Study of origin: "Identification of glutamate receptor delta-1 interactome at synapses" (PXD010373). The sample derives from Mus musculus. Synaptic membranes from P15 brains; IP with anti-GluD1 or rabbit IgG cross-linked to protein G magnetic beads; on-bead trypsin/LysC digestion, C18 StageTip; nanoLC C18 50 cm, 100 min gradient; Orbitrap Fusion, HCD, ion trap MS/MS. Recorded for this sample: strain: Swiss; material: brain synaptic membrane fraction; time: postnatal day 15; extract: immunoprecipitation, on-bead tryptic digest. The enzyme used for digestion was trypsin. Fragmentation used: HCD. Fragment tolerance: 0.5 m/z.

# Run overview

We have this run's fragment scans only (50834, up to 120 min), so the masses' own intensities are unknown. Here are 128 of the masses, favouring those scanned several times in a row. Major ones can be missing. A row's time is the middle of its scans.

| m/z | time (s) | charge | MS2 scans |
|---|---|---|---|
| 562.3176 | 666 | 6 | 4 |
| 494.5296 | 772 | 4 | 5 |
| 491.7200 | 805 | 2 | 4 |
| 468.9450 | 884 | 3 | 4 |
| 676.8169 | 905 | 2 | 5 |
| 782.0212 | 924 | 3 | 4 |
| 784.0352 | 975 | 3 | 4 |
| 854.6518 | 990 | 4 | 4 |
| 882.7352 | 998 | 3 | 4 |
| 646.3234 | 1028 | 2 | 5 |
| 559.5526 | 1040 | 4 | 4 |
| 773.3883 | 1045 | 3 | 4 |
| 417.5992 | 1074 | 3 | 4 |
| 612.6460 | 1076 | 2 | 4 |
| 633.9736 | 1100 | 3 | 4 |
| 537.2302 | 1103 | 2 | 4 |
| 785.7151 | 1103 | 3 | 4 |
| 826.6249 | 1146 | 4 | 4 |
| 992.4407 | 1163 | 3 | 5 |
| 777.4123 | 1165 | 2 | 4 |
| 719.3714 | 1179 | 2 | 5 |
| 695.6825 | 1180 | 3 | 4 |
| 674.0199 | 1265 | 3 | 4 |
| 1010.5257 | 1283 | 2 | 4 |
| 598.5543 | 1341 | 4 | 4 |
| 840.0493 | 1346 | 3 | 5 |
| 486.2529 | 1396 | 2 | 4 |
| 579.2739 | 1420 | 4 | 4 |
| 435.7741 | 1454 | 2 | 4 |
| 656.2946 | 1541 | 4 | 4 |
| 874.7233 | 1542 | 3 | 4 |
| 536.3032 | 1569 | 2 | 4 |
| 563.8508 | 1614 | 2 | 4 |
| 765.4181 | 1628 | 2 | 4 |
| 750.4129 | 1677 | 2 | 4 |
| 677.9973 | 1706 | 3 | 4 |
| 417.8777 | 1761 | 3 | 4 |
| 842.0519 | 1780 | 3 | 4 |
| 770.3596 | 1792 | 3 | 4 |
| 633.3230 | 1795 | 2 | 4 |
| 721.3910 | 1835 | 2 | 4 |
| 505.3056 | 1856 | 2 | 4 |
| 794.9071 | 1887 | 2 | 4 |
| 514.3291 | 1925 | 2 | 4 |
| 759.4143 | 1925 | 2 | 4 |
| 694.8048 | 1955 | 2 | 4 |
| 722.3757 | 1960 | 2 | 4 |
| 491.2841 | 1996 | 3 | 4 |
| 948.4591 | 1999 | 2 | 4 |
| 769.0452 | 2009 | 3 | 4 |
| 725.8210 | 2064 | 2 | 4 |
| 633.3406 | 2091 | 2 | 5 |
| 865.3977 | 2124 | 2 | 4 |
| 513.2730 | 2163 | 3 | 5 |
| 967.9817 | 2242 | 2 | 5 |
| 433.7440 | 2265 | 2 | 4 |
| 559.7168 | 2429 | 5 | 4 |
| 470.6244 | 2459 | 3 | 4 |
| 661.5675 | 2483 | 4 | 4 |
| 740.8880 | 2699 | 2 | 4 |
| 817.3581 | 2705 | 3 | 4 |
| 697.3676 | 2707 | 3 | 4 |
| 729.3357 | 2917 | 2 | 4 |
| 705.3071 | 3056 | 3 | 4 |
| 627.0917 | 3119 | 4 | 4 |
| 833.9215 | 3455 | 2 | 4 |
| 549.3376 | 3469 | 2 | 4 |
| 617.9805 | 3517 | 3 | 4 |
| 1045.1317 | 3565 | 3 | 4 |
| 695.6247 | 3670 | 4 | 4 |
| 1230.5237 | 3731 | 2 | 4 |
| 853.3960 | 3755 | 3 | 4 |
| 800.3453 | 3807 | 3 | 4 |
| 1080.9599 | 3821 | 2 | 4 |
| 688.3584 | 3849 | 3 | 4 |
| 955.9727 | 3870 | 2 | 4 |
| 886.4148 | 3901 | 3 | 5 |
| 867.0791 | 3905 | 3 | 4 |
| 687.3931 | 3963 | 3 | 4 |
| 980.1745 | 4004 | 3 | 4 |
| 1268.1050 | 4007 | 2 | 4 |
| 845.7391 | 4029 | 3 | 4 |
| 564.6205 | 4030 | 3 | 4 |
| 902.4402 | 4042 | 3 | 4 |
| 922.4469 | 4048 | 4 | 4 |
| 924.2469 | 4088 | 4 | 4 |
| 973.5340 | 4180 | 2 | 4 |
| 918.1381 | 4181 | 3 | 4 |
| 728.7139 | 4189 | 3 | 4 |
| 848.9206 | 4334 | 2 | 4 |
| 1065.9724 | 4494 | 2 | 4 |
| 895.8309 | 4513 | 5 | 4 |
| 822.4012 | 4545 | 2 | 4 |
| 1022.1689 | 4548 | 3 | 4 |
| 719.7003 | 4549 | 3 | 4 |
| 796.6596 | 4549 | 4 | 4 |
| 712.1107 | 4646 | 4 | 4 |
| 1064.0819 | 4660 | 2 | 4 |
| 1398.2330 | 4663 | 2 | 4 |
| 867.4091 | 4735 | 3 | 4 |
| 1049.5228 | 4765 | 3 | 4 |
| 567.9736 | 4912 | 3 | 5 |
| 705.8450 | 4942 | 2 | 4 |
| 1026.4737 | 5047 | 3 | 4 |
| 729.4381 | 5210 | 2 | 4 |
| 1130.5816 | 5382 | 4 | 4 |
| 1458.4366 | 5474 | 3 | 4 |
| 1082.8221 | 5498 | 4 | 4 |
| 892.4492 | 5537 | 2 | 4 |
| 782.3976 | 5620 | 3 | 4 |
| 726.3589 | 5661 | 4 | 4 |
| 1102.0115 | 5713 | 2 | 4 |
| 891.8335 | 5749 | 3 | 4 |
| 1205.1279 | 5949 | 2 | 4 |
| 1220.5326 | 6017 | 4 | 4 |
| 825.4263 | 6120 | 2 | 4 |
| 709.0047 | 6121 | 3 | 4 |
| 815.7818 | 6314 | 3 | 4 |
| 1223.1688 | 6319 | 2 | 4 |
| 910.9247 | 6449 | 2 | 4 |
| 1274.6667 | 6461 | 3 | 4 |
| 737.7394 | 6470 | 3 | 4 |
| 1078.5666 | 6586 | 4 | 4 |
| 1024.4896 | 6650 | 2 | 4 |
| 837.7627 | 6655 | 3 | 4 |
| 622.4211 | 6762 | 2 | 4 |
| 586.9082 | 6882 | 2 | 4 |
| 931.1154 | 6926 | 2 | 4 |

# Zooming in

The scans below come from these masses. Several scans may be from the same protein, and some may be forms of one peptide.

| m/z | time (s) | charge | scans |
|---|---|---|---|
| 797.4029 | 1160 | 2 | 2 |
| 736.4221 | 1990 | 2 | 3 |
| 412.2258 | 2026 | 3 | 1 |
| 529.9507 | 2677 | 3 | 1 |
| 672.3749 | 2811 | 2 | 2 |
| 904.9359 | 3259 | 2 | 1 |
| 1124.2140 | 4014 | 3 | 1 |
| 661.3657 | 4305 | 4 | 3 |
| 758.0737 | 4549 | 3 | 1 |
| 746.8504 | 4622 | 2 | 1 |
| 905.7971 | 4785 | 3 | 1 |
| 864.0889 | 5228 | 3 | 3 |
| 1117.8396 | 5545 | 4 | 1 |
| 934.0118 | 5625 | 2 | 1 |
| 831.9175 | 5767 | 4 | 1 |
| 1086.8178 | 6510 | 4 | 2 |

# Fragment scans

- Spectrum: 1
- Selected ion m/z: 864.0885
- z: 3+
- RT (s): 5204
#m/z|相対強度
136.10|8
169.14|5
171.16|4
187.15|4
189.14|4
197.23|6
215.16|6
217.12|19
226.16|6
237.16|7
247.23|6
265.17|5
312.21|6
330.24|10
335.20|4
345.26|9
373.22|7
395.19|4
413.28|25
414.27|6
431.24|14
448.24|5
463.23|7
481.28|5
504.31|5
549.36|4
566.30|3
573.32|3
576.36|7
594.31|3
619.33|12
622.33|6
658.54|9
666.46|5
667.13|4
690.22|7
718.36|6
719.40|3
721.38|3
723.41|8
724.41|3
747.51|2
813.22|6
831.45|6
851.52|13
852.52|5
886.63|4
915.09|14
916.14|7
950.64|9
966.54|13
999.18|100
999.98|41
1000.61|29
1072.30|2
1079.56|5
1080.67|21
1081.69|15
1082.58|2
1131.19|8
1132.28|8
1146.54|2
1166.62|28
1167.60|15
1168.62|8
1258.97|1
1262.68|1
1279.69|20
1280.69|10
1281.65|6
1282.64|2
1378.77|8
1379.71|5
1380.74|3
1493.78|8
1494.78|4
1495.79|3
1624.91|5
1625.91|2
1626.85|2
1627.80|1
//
Assignments: 622.33 [y5], 723.41 [y6], 851.52 [y7], 1166.62 [y10], 1279.69 [y11], 1378.77 [y12], 886.63 [y15 2+], 915.09 [y16 2+], 950.64 [y17 2+], 999.18 [y18 2+], 1080.67 [y19 2+], 1131.19 [y20 2+], 217.12 [b2], 330.24 [b3], 431.24 [b4], 594.31 [b5], 413.28 [b4-H2O], 576.36 [b5-H2O], 189.14 [a2], 566.30 [a5], 966.54 [y8 or b9], 136.10 [imm(Y)], 414.27 [b4-H2O M+1], 724.41 [y6 M+1], 852.52 [y7 M+1], 1167.60 [y10 M+1], 1280.69 [y11 M+1], 1379.71 [y12 M+1]
Possible peptides:
1. TDITYPAGFMDVISIDKTGENFR: 99%

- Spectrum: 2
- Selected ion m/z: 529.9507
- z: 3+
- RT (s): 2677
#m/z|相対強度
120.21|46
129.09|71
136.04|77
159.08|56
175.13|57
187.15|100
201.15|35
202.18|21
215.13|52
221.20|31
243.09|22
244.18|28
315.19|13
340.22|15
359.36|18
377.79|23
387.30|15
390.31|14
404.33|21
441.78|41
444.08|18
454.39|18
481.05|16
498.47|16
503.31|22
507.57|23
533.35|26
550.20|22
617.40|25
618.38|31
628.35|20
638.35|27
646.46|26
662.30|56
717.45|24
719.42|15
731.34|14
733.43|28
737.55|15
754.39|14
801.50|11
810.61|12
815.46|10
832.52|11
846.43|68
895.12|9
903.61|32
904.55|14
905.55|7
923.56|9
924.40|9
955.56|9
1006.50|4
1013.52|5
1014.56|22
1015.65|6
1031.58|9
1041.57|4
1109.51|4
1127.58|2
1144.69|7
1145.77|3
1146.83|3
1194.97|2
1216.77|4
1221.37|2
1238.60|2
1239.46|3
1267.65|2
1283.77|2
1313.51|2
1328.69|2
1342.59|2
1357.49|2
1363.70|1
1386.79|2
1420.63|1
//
Assignments: 404.33 [y3], 533.35 [y4], 646.46 [y5], 717.45 [y6], 359.36 [y6 2+], 903.61 [y7], 1031.58 [y8], 1144.69 [y9], 1386.79 [y11], 737.55 [y12 2+], 315.19 [b3], 129.09 [y1-H2O], 387.30 [y3-NH3], 1013.52 [y8-H2O], 1014.56 [y8-NH3], 507.57 [y8-H2O 2+], 1127.58 [y9-NH3], 444.08 [b4 or y7-NH3 2+], 628.35 [y5-H2O or y10-H2O 2+], 159.08 [imm(W)], 904.55 [y7 M+1], 1015.65 [y8-NH3 M+1], 1145.77 [y9 M+1]
Possible peptides:
1. NSLELQWALEKEK: 99%

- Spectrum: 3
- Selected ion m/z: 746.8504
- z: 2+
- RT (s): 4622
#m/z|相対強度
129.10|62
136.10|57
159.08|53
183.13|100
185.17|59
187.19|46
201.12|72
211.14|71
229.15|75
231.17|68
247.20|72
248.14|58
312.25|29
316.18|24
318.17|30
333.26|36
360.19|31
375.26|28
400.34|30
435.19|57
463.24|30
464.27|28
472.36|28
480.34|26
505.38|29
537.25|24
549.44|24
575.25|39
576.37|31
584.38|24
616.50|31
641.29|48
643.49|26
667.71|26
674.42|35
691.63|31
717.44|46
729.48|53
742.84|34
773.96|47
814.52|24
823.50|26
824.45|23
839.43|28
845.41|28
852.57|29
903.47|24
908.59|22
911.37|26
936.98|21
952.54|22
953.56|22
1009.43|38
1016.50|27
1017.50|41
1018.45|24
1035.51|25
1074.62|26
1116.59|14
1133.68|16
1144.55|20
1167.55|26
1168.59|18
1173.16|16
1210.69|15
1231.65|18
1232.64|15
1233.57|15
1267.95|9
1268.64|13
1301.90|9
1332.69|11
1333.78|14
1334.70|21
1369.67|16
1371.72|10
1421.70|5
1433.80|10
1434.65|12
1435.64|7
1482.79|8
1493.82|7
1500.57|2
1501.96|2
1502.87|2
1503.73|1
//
Assignments: nothing assigned
Possible peptides: unknown

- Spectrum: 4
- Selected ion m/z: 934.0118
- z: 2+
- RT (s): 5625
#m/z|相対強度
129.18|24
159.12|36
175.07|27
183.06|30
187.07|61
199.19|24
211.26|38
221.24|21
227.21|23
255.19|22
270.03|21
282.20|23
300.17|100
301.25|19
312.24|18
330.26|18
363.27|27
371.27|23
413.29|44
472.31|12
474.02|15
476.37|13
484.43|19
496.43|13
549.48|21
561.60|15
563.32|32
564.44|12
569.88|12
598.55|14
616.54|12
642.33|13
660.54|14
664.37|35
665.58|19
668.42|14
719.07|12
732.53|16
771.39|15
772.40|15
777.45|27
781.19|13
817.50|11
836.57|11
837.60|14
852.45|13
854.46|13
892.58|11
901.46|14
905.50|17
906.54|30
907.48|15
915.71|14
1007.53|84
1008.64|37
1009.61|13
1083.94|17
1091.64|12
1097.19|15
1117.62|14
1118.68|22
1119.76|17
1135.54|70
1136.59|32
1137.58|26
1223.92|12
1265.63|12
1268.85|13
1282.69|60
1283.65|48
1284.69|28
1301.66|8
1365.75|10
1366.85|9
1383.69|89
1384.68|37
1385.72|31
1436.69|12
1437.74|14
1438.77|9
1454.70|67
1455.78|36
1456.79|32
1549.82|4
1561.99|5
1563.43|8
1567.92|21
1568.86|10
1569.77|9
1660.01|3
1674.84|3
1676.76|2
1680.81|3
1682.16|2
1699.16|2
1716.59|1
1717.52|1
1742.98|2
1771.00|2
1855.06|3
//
Assignments: 175.07 [y1], 363.27 [y3], 476.37 [y4], 563.32 [y5], 664.37 [y6], 777.45 [y7], 906.54 [y8], 1007.53 [y9], 1135.54 [y10], 1282.69 [y11], 1383.69 [y12], 1454.70 [y13], 1567.92 [y14], 1680.81 [y15], 187.07 [b2], 300.17 [b3], 413.29 [b4], 484.43 [b5], 732.53 [b7], 1117.62 [y10-H2O], 1265.63 [y11-NH3], 1365.75 [y12-H2O], 1436.69 [y13-H2O], 1437.74 [y13-NH3], 1549.82 [y14-H2O], 282.20 [b3-H2O], 1674.84 [b16-H2O], 159.12 [a2], 564.44 [y5 M+1], 907.48 [y8 M+1], 1008.64 [y9 M+1], 1136.59 [y10 M+1], 1283.65 [y11 M+1], 1366.85 [y12-H2O M+1], 1384.68 [y12 M+1], 1438.77 [y13-NH3 M+1], 1455.78 [y13 M+1], 1568.86 [y14 M+1]
Possible peptides:
1. SVLLATFQTELTSLSTR: 99%

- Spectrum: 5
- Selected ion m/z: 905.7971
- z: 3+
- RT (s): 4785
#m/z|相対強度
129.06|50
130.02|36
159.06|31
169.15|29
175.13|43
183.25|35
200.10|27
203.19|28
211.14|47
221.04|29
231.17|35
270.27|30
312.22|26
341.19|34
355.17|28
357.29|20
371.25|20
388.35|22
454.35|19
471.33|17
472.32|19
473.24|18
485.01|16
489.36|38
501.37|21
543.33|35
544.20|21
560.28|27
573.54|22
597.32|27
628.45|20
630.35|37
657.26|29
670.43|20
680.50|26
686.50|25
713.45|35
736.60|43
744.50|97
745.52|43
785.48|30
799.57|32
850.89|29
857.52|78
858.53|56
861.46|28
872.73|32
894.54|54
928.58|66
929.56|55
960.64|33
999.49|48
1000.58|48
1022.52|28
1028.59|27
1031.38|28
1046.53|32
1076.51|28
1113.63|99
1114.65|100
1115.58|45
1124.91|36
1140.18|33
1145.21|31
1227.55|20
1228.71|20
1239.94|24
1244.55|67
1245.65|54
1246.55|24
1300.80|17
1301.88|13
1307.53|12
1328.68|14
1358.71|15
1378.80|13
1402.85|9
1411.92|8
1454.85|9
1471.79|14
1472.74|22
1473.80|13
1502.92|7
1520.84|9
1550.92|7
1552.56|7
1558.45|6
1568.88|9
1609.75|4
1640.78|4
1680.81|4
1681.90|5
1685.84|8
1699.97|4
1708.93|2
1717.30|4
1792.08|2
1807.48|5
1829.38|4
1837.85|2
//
Assignments: 175.13 [y1], 388.35 [y3], 501.37 [y4], 630.35 [y5], 744.50 [y6], 857.52 [y7], 928.58 [y8], 999.49 [y9], 1113.63 [y10], 1022.52 [y18 2+], 203.19 [b2], 489.36 [b5], 560.28 [b6], 573.54 [b11 2+], 1358.71 [b13], 894.54 [b17 2+], 371.25 [y3-NH3], 670.43 [y12-H2O 2+], 1680.81 [y15-H2O], 1681.90 [y15-NH3], 471.33 [b5-H2O], 472.32 [b5-NH3], 1699.97 [b16-NH3], 736.60 [y13 2+ or b14 2+], 1227.55 [y11-NH3 or b12-NH3], 1244.55 [y11 or b12], 1471.79 [y13 or b14], 745.52 [y6 M+1]
Possible peptides:
1. SDTNAAISKEQVNLMNAAINELNVR: 99%

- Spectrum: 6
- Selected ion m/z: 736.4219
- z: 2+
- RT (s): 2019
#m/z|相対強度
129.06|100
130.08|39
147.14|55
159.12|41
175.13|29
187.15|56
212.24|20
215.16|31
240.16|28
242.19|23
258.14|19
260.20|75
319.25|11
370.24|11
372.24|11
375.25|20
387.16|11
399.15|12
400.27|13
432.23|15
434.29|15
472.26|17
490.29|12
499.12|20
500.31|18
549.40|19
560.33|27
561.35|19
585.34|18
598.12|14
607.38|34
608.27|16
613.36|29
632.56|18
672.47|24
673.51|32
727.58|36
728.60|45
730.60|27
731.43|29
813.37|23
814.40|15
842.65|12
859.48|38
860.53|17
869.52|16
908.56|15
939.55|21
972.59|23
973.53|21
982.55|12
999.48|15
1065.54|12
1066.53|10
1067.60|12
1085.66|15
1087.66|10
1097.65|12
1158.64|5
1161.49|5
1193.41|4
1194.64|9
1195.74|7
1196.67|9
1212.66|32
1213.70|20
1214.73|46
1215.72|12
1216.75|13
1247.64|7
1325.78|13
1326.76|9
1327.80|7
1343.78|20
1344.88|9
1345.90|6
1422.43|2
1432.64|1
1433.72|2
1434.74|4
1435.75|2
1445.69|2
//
Assignments: 147.14 [y1], 260.20 [y2], 375.25 [y3], 490.29 [y4], 731.43 [y6], 859.48 [y7], 972.59 [y8], 1085.66 [y9], 1214.73 [y10], 1343.78 [y11], 672.47 [y11 2+], 258.14 [b2], 387.16 [b3], 500.31 [b4], 613.36 [b5], 869.52 [b7], 982.55 [b8], 1097.65 [b9], 549.40 [b9 2+], 1212.66 [b10], 1325.78 [b11], 129.06 [y1-H2O], 242.19 [y2-H2O], 1196.67 [y10-H2O], 240.16 [b2-H2O], 370.24 [b3-NH3], 1194.64 [b10-H2O], 472.26 [a4 or y4-H2O], 585.34 [a5 or y5-H2O], 727.58 [p-H2O 2+], 860.53 [y7 M+1], 1213.70 [b10 M+1], 1215.72 [y10 M+1], 1344.88 [y11 M+1]
Possible peptides:
1. KEELLKQLDDLK: 99%

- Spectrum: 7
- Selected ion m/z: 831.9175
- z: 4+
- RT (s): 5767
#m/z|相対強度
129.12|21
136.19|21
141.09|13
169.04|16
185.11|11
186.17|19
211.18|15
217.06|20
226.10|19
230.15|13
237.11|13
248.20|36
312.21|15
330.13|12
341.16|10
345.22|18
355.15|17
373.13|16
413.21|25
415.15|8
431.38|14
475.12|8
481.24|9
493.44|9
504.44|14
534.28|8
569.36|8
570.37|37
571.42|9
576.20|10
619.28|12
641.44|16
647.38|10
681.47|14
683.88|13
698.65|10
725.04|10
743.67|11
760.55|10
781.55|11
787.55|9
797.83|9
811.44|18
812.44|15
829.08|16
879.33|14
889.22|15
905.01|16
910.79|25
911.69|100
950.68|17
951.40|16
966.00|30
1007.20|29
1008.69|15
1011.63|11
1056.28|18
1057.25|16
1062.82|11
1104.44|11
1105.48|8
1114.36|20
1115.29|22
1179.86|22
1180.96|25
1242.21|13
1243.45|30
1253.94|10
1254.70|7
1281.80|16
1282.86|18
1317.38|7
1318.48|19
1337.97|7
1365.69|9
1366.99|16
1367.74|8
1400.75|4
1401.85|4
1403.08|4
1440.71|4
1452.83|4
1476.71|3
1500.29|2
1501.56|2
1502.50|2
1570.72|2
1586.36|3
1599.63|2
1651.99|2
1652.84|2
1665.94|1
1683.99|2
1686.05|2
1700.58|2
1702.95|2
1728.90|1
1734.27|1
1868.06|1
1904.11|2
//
Assignments: 248.20 [y2], 950.68 [y16 2+], 1007.20 [y17 2+], 1114.36 [y19 2+], 1179.86 [y20 2+], 1281.80 [y22 2+], 1317.38 [y23 2+], 1365.69 [y24 2+], 217.06 [b2], 330.13 [b3], 431.38 [b4], 129.12 [y1-H2O], 230.15 [y2-H2O], 345.22 [y3-H2O], 312.21 [b3-H2O], 413.21 [b4-H2O], 576.20 [b5-H2O], 136.19 [imm(Y)]
Possible peptides:
1. TDITYPAGFMDVISIDKTGENFRLIYDTK at M+1: 90%

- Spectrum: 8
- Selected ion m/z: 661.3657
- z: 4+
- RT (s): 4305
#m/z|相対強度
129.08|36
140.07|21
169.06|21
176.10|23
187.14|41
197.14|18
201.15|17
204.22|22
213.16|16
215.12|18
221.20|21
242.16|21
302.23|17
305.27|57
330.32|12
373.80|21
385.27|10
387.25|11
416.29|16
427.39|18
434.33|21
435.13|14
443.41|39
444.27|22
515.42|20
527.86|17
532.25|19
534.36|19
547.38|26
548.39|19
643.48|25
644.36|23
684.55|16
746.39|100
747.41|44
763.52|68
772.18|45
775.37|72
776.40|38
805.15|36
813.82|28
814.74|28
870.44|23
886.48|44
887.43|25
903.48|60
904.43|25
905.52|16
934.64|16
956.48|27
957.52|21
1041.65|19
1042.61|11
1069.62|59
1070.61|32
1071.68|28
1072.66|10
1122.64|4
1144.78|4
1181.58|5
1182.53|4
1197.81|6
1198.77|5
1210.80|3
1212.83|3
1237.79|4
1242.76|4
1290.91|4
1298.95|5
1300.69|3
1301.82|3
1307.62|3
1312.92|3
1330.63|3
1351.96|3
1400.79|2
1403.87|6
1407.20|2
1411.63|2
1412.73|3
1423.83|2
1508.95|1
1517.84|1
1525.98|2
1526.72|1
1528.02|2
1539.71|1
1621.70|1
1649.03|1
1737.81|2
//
Assignments: 204.22 [y2], 305.27 [y3], 434.33 [y4], 547.38 [y5], 775.37 [y7], 903.48 [y8], 215.12 [b2], 534.36 [b4], 746.39 [b6], 373.80 [b6 2+], 956.48 [b8], 1069.62 [b9], 1197.81 [b10], 1525.98 [b13], 763.52 [b13 2+], 870.44 [b15 2+], 934.64 [b16 2+], 129.08 [y1-H2O], 416.29 [y4-H2O], 886.48 [y8-NH3], 197.14 [b2-H2O], 805.15 [b14-H2O 2+], 187.14 [a2], 1041.65 [a9], 813.82 [b14 2+ or b21 3+], 747.41 [b6 M+1], 776.40 [y7 M+1], 887.43 [y8-NH3 M+1], 904.43 [y8 M+1], 957.52 [b8 M+1], 1070.61 [b9 M+1], 1198.77 [b10 M+1]
Possible peptides:
1. TIRYPDPLIKVNDTIQIDLETGK: 99%

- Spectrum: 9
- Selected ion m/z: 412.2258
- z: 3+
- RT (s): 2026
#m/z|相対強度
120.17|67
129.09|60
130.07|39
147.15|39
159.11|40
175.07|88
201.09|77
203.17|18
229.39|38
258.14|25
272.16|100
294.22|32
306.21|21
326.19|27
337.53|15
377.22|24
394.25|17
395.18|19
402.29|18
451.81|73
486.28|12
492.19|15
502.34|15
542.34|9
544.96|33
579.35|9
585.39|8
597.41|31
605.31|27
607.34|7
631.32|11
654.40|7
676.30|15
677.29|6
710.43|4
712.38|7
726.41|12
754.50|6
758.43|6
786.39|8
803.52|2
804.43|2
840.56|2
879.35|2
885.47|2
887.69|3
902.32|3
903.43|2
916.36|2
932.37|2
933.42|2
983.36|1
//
Assignments: 147.15 [y1], 579.35 [y4], 258.14 [b2], 486.28 [b4], 585.39 [b5], 803.52 [b7], 402.29 [b7 2+], 902.32 [b8], 451.81 [b8 2+], 544.96 [b9 2+], 129.09 [y1-H2O], 120.17 [imm(F)], 159.11 [imm(W)], 804.43 [b7 M+1]
Possible peptides:
1. WALDVAFVWK: 99%

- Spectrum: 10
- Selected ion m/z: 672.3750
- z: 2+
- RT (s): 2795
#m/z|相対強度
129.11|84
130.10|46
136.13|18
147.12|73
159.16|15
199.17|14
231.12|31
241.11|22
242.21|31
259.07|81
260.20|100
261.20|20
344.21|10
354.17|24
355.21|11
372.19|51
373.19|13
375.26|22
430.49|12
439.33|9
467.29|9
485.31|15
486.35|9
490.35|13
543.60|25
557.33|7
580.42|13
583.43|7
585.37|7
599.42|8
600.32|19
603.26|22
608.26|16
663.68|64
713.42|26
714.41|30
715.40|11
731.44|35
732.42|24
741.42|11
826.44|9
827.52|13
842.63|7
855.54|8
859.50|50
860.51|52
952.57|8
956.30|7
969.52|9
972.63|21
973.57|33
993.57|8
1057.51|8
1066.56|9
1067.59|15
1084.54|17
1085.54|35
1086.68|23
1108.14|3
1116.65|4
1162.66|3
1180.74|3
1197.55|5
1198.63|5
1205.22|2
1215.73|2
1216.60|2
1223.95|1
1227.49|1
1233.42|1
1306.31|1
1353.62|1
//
Compared with scan 6, this peptide measures about 128.09 Da lighter. The peaks in common include that scan's y1, y2, y3, y4, y6, y7, y8 and y9. Shifted by that mass: that scan's b3 to 259.07 (b2 here), b4 to 372.19 (b3 here), b5 to 485.31 (b4 here), b7 to 741.42 (b6 here), b9 to 969.52 (b8 here).
Assignments: 147.12 [y1], 260.20 [y2], 375.26 [y3], 490.35 [y4], 603.26 [y5], 731.44 [y6], 859.50 [y7], 430.49 [y7 2+], 972.63 [y8], 1085.54 [y9], 543.60 [y9 2+], 259.07 [b2], 372.19 [b3], 485.31 [b4], 741.42 [b6], 969.52 [b8], 1084.54 [b9], 1197.55 [b10], 129.11 [y1-H2O], 242.21 [y2-H2O], 714.41 [y6-NH3], 241.11 [b2-H2O], 354.17 [b3-H2O], 467.29 [b4-H2O], 952.57 [b8-NH3], 1066.56 [b9-H2O], 1180.74 [b10-NH3], 231.12 [a2], 344.21 [a3], 713.42 [y6-H2O or a6], 1067.59 [b9-NH3 or y9-H2O], 663.68 [p-H2O 2+], 373.19 [b3 M+1], 715.40 [y6-NH3 M+1], 1086.68 [y9 M+1]
Possible peptides:
1. EELLKQLDDLK: 99%

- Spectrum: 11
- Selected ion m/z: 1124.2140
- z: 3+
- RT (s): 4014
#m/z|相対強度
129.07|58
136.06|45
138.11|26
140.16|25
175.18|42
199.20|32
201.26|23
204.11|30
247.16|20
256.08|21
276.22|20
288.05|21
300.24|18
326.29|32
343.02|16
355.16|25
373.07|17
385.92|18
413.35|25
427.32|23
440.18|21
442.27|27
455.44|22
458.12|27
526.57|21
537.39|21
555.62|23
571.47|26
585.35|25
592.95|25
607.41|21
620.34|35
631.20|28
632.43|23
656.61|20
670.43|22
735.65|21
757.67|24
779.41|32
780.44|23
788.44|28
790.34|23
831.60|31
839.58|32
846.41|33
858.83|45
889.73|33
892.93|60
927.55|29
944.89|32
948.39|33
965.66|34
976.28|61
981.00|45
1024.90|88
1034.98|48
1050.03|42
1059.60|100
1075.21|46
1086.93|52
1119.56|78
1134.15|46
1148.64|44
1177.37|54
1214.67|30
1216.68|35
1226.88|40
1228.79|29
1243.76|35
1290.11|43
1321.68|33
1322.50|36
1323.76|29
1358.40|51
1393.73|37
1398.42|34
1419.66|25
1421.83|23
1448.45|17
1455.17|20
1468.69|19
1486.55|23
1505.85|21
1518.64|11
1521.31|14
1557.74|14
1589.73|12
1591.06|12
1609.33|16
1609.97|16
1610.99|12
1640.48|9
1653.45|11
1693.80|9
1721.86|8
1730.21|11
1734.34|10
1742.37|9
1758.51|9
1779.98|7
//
Assignments: 175.18 [y1], 276.22 [y2], 839.58 [y16 2+], 1468.69 [b13], 442.27 [b8 2+ or b4-H2O]
Possible peptides:
1. QETTHGQTINTTRHSQSGQGQSTQTGSRVTR at M+1: 50%
2. something else: 50%

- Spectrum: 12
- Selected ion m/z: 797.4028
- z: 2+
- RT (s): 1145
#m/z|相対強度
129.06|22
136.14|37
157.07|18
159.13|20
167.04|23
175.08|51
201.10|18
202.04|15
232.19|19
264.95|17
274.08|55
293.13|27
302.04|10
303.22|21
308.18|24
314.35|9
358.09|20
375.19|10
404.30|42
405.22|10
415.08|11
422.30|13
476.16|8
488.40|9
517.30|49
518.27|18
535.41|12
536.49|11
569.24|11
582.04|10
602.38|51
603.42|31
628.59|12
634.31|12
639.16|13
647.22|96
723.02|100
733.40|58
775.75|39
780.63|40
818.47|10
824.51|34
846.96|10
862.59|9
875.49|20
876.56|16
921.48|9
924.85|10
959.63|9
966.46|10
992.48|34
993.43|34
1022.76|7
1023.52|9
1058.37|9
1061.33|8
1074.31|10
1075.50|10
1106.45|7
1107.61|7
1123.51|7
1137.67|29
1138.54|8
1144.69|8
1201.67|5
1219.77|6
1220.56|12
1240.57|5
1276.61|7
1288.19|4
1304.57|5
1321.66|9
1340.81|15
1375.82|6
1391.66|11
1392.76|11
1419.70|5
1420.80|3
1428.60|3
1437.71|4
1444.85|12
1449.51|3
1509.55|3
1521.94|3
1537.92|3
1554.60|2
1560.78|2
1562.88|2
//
Assignments: 175.08 [y1], 375.19 [y3], 488.40 [y4], 602.38 [y5], 818.47 [y7], 875.49 [y8], 647.22 [y11 2+], 302.04 [b3], 992.48 [b9], 1106.45 [b10], 1219.77 [b11], 1419.70 [b13], 157.07 [y1-H2O], 1201.67 [b11-H2O], 159.13 [a2], 1391.66 [a13], 274.08 [a3 or y2], 1420.80 [b13 M+1]
Possible peptides:
1. SVDFNRGTDNITVR: 99%

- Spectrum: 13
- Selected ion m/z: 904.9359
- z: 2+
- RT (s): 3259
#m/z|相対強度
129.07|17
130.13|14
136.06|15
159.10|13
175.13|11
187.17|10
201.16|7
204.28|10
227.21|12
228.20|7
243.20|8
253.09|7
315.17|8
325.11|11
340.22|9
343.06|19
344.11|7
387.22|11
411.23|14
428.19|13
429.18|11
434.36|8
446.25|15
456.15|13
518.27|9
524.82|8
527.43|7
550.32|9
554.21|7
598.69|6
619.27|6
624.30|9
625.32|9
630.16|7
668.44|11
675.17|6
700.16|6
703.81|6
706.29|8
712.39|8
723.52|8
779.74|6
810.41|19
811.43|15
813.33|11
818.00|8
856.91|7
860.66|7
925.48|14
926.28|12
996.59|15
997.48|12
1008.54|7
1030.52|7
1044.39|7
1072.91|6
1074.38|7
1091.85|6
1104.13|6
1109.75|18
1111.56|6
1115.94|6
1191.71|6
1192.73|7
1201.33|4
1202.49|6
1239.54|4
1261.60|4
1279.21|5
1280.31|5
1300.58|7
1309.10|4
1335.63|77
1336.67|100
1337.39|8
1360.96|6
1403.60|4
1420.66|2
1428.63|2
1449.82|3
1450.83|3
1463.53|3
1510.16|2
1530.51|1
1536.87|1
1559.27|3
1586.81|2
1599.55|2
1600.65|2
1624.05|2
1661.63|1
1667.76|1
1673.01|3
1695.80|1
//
Assignments: 175.13 [y1], 624.30 [y5], 723.52 [y6], 810.41 [y7], 925.48 [y8], 996.59 [y9], 1109.75 [y10], 1335.63 [y12], 668.44 [y12 2+], 187.17 [b2], 813.33 [b8], 706.29 [y6-NH3], 343.06 [b4-H2O], 456.15 [b5-H2O], 554.21 [b6-NH3], 1239.54 [b13-NH3], 159.10 [a2], 446.25 [a5], 136.06 [imm(Y)], 997.48 [y9 M+1]
Possible peptides:
1. EGSSIPELADSVAYQSR: 99%

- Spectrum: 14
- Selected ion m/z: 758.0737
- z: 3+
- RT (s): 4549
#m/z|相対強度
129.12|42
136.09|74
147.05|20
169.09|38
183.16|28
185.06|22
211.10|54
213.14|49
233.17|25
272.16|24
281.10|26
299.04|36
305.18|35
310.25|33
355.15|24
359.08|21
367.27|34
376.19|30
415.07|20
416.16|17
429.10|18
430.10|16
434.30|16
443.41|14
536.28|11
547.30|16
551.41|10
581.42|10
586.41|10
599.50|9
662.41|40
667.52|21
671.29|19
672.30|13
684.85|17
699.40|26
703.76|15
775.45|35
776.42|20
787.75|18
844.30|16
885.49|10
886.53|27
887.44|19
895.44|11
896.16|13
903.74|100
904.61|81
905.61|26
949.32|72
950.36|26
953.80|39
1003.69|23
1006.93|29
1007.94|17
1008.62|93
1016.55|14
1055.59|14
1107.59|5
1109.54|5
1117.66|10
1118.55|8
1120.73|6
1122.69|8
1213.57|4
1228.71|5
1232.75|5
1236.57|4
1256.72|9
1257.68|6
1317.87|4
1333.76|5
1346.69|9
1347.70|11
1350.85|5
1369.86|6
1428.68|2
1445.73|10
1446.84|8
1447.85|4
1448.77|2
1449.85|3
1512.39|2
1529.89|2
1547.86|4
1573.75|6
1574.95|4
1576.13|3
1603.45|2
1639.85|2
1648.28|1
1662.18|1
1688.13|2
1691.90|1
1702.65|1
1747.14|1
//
Compared with scan 8, the neutral mass is about 370.23 Da lighter. Shared peaks include scan 8's y3, y4, y5 and y7. Shifted by that mass: that scan's b6 to 376.19 (b3 here), b8 to 586.41 (b5 here), b9 to 699.40 (b6 here).
Assignments: 147.05 [y1], 305.18 [y3], 434.30 [y4], 547.30 [y5], 662.41 [y6], 775.45 [y7], 1016.55 [y9], 1117.66 [y10], 1232.75 [y11], 1346.69 [y12], 1445.73 [y13], 1573.75 [y14], 787.75 [y14 2+], 844.30 [y15 2+], 949.32 [y17 2+], 1006.93 [y18 2+], 703.76 [y19 3+], 376.19 [b3], 586.41 [b5], 699.40 [b6], 1256.72 [b11], 1369.86 [b12], 129.12 [y1-H2O], 885.49 [y8-H2O], 886.53 [y8-NH3], 1428.68 [y13-NH3], 233.17 [a2], 1228.71 [a11], 136.09 [imm(Y)], 776.42 [y7 M+1], 887.44 [y8-NH3 M+1], 1118.55 [y10 M+1], 1257.68 [b11 M+1], 1446.84 [y13 M+1], 1574.95 [y14 M+1]
Possible peptides:
1. YPDPLIKVNDTIQIDLETGK: 99%

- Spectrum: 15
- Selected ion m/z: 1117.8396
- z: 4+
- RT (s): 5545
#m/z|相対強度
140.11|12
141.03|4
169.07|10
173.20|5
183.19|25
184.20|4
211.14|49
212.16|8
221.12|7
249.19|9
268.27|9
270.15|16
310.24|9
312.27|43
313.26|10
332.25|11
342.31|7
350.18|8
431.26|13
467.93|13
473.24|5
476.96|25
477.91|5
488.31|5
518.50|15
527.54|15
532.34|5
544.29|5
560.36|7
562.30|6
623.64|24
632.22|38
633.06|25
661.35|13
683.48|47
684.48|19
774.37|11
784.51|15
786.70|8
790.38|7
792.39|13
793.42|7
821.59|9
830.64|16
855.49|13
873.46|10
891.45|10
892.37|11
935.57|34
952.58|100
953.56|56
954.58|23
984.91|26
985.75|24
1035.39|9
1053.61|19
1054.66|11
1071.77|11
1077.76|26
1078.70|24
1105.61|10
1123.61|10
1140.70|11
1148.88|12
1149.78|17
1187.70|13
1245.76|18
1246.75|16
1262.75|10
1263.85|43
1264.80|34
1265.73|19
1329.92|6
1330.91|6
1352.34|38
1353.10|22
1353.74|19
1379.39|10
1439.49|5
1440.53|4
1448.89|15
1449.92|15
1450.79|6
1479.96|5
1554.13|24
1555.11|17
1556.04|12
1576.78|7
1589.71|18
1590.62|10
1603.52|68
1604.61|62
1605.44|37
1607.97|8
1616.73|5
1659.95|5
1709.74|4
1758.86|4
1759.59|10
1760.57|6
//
Assignments: nothing assigned
Possible peptides: unknown

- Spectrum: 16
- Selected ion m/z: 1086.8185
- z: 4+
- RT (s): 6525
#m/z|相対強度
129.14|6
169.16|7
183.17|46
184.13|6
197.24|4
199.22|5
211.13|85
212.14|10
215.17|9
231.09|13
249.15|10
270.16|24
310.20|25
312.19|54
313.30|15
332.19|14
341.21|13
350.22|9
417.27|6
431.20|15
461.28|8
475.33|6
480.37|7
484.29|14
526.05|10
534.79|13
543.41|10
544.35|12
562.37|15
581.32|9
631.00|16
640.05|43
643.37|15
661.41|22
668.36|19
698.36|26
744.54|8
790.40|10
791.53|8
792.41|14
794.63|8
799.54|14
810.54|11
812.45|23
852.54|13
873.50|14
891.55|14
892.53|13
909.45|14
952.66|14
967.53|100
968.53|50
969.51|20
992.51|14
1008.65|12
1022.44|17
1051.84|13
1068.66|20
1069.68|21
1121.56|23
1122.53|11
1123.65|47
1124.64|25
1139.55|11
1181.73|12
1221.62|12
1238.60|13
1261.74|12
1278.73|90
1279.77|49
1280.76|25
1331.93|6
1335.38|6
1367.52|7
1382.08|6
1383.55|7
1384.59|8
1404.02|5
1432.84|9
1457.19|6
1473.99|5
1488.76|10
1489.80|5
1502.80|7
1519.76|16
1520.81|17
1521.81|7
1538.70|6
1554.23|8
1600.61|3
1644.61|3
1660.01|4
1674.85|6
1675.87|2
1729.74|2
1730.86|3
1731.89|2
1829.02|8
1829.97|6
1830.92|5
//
Assignments: nothing assigned
Possible peptides: no peptide assigned

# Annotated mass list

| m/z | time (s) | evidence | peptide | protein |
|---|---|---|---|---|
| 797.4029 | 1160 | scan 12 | SVDFNRGTDNITVR | Lsamp |
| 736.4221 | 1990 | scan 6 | KEELLKQLDDLK | Rpl35 |
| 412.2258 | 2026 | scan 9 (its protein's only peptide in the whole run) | WALDVAFVWK | Slc35c2 (rests on one peptide) |
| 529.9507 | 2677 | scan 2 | NSLELQWALEKEK | Akap9 |
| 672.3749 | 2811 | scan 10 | EELLKQLDDLK | Rpl35 |
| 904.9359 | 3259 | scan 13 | EGSSIPELADSVAYQSR | Akap9 |
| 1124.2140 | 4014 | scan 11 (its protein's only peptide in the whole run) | QETTHGQTINTTRHSQSGQGQSTQTGSRVTR at M+1 (only a guess) | FLG2 of Homo sapiens, a contaminant, if the peptide is right (rests on one peptide) |
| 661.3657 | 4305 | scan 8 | TIRYPDPLIKVNDTIQIDLETGK | Rps4x |
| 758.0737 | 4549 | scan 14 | YPDPLIKVNDTIQIDLETGK | Rps4x |
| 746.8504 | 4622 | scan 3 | unassigned | - |
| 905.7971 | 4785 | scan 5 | SDTNAAISKEQVNLMNAAINELNVR | Akap9 |
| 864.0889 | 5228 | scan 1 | TDITYPAGFMDVISIDKTGENFR | Rps4x |
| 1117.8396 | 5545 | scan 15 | unassigned | - |
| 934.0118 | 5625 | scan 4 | SVLLATFQTELTSLSTR | Akap9 |
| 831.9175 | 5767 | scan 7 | TDITYPAGFMDVISIDKTGENFRLIYDTK at M+1 | Rps4x |
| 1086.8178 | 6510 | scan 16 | unassigned | - |

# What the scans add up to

- Scans 1, 7, 8 and 14: 4 peptides of Small ribosomal subunit protein eS4 (Rps4x, P62702). These scans cover residues 78-106 and 146-168 of its 263 residues.
- Scans 2, 4, 5 and 13: 4 peptides of A-kinase anchor protein 9 (Akap9, Q70FJ1). These scans cover residues 456-480, 2786-2802, 2932-2948 and 3107-3119 of its 3797 residues.
- Scans 6 and 10: 2 peptides of Large ribosomal subunit protein uL29 (Rpl35, Q6ZWV7). These scans cover residues 14-25 of its 123 residues.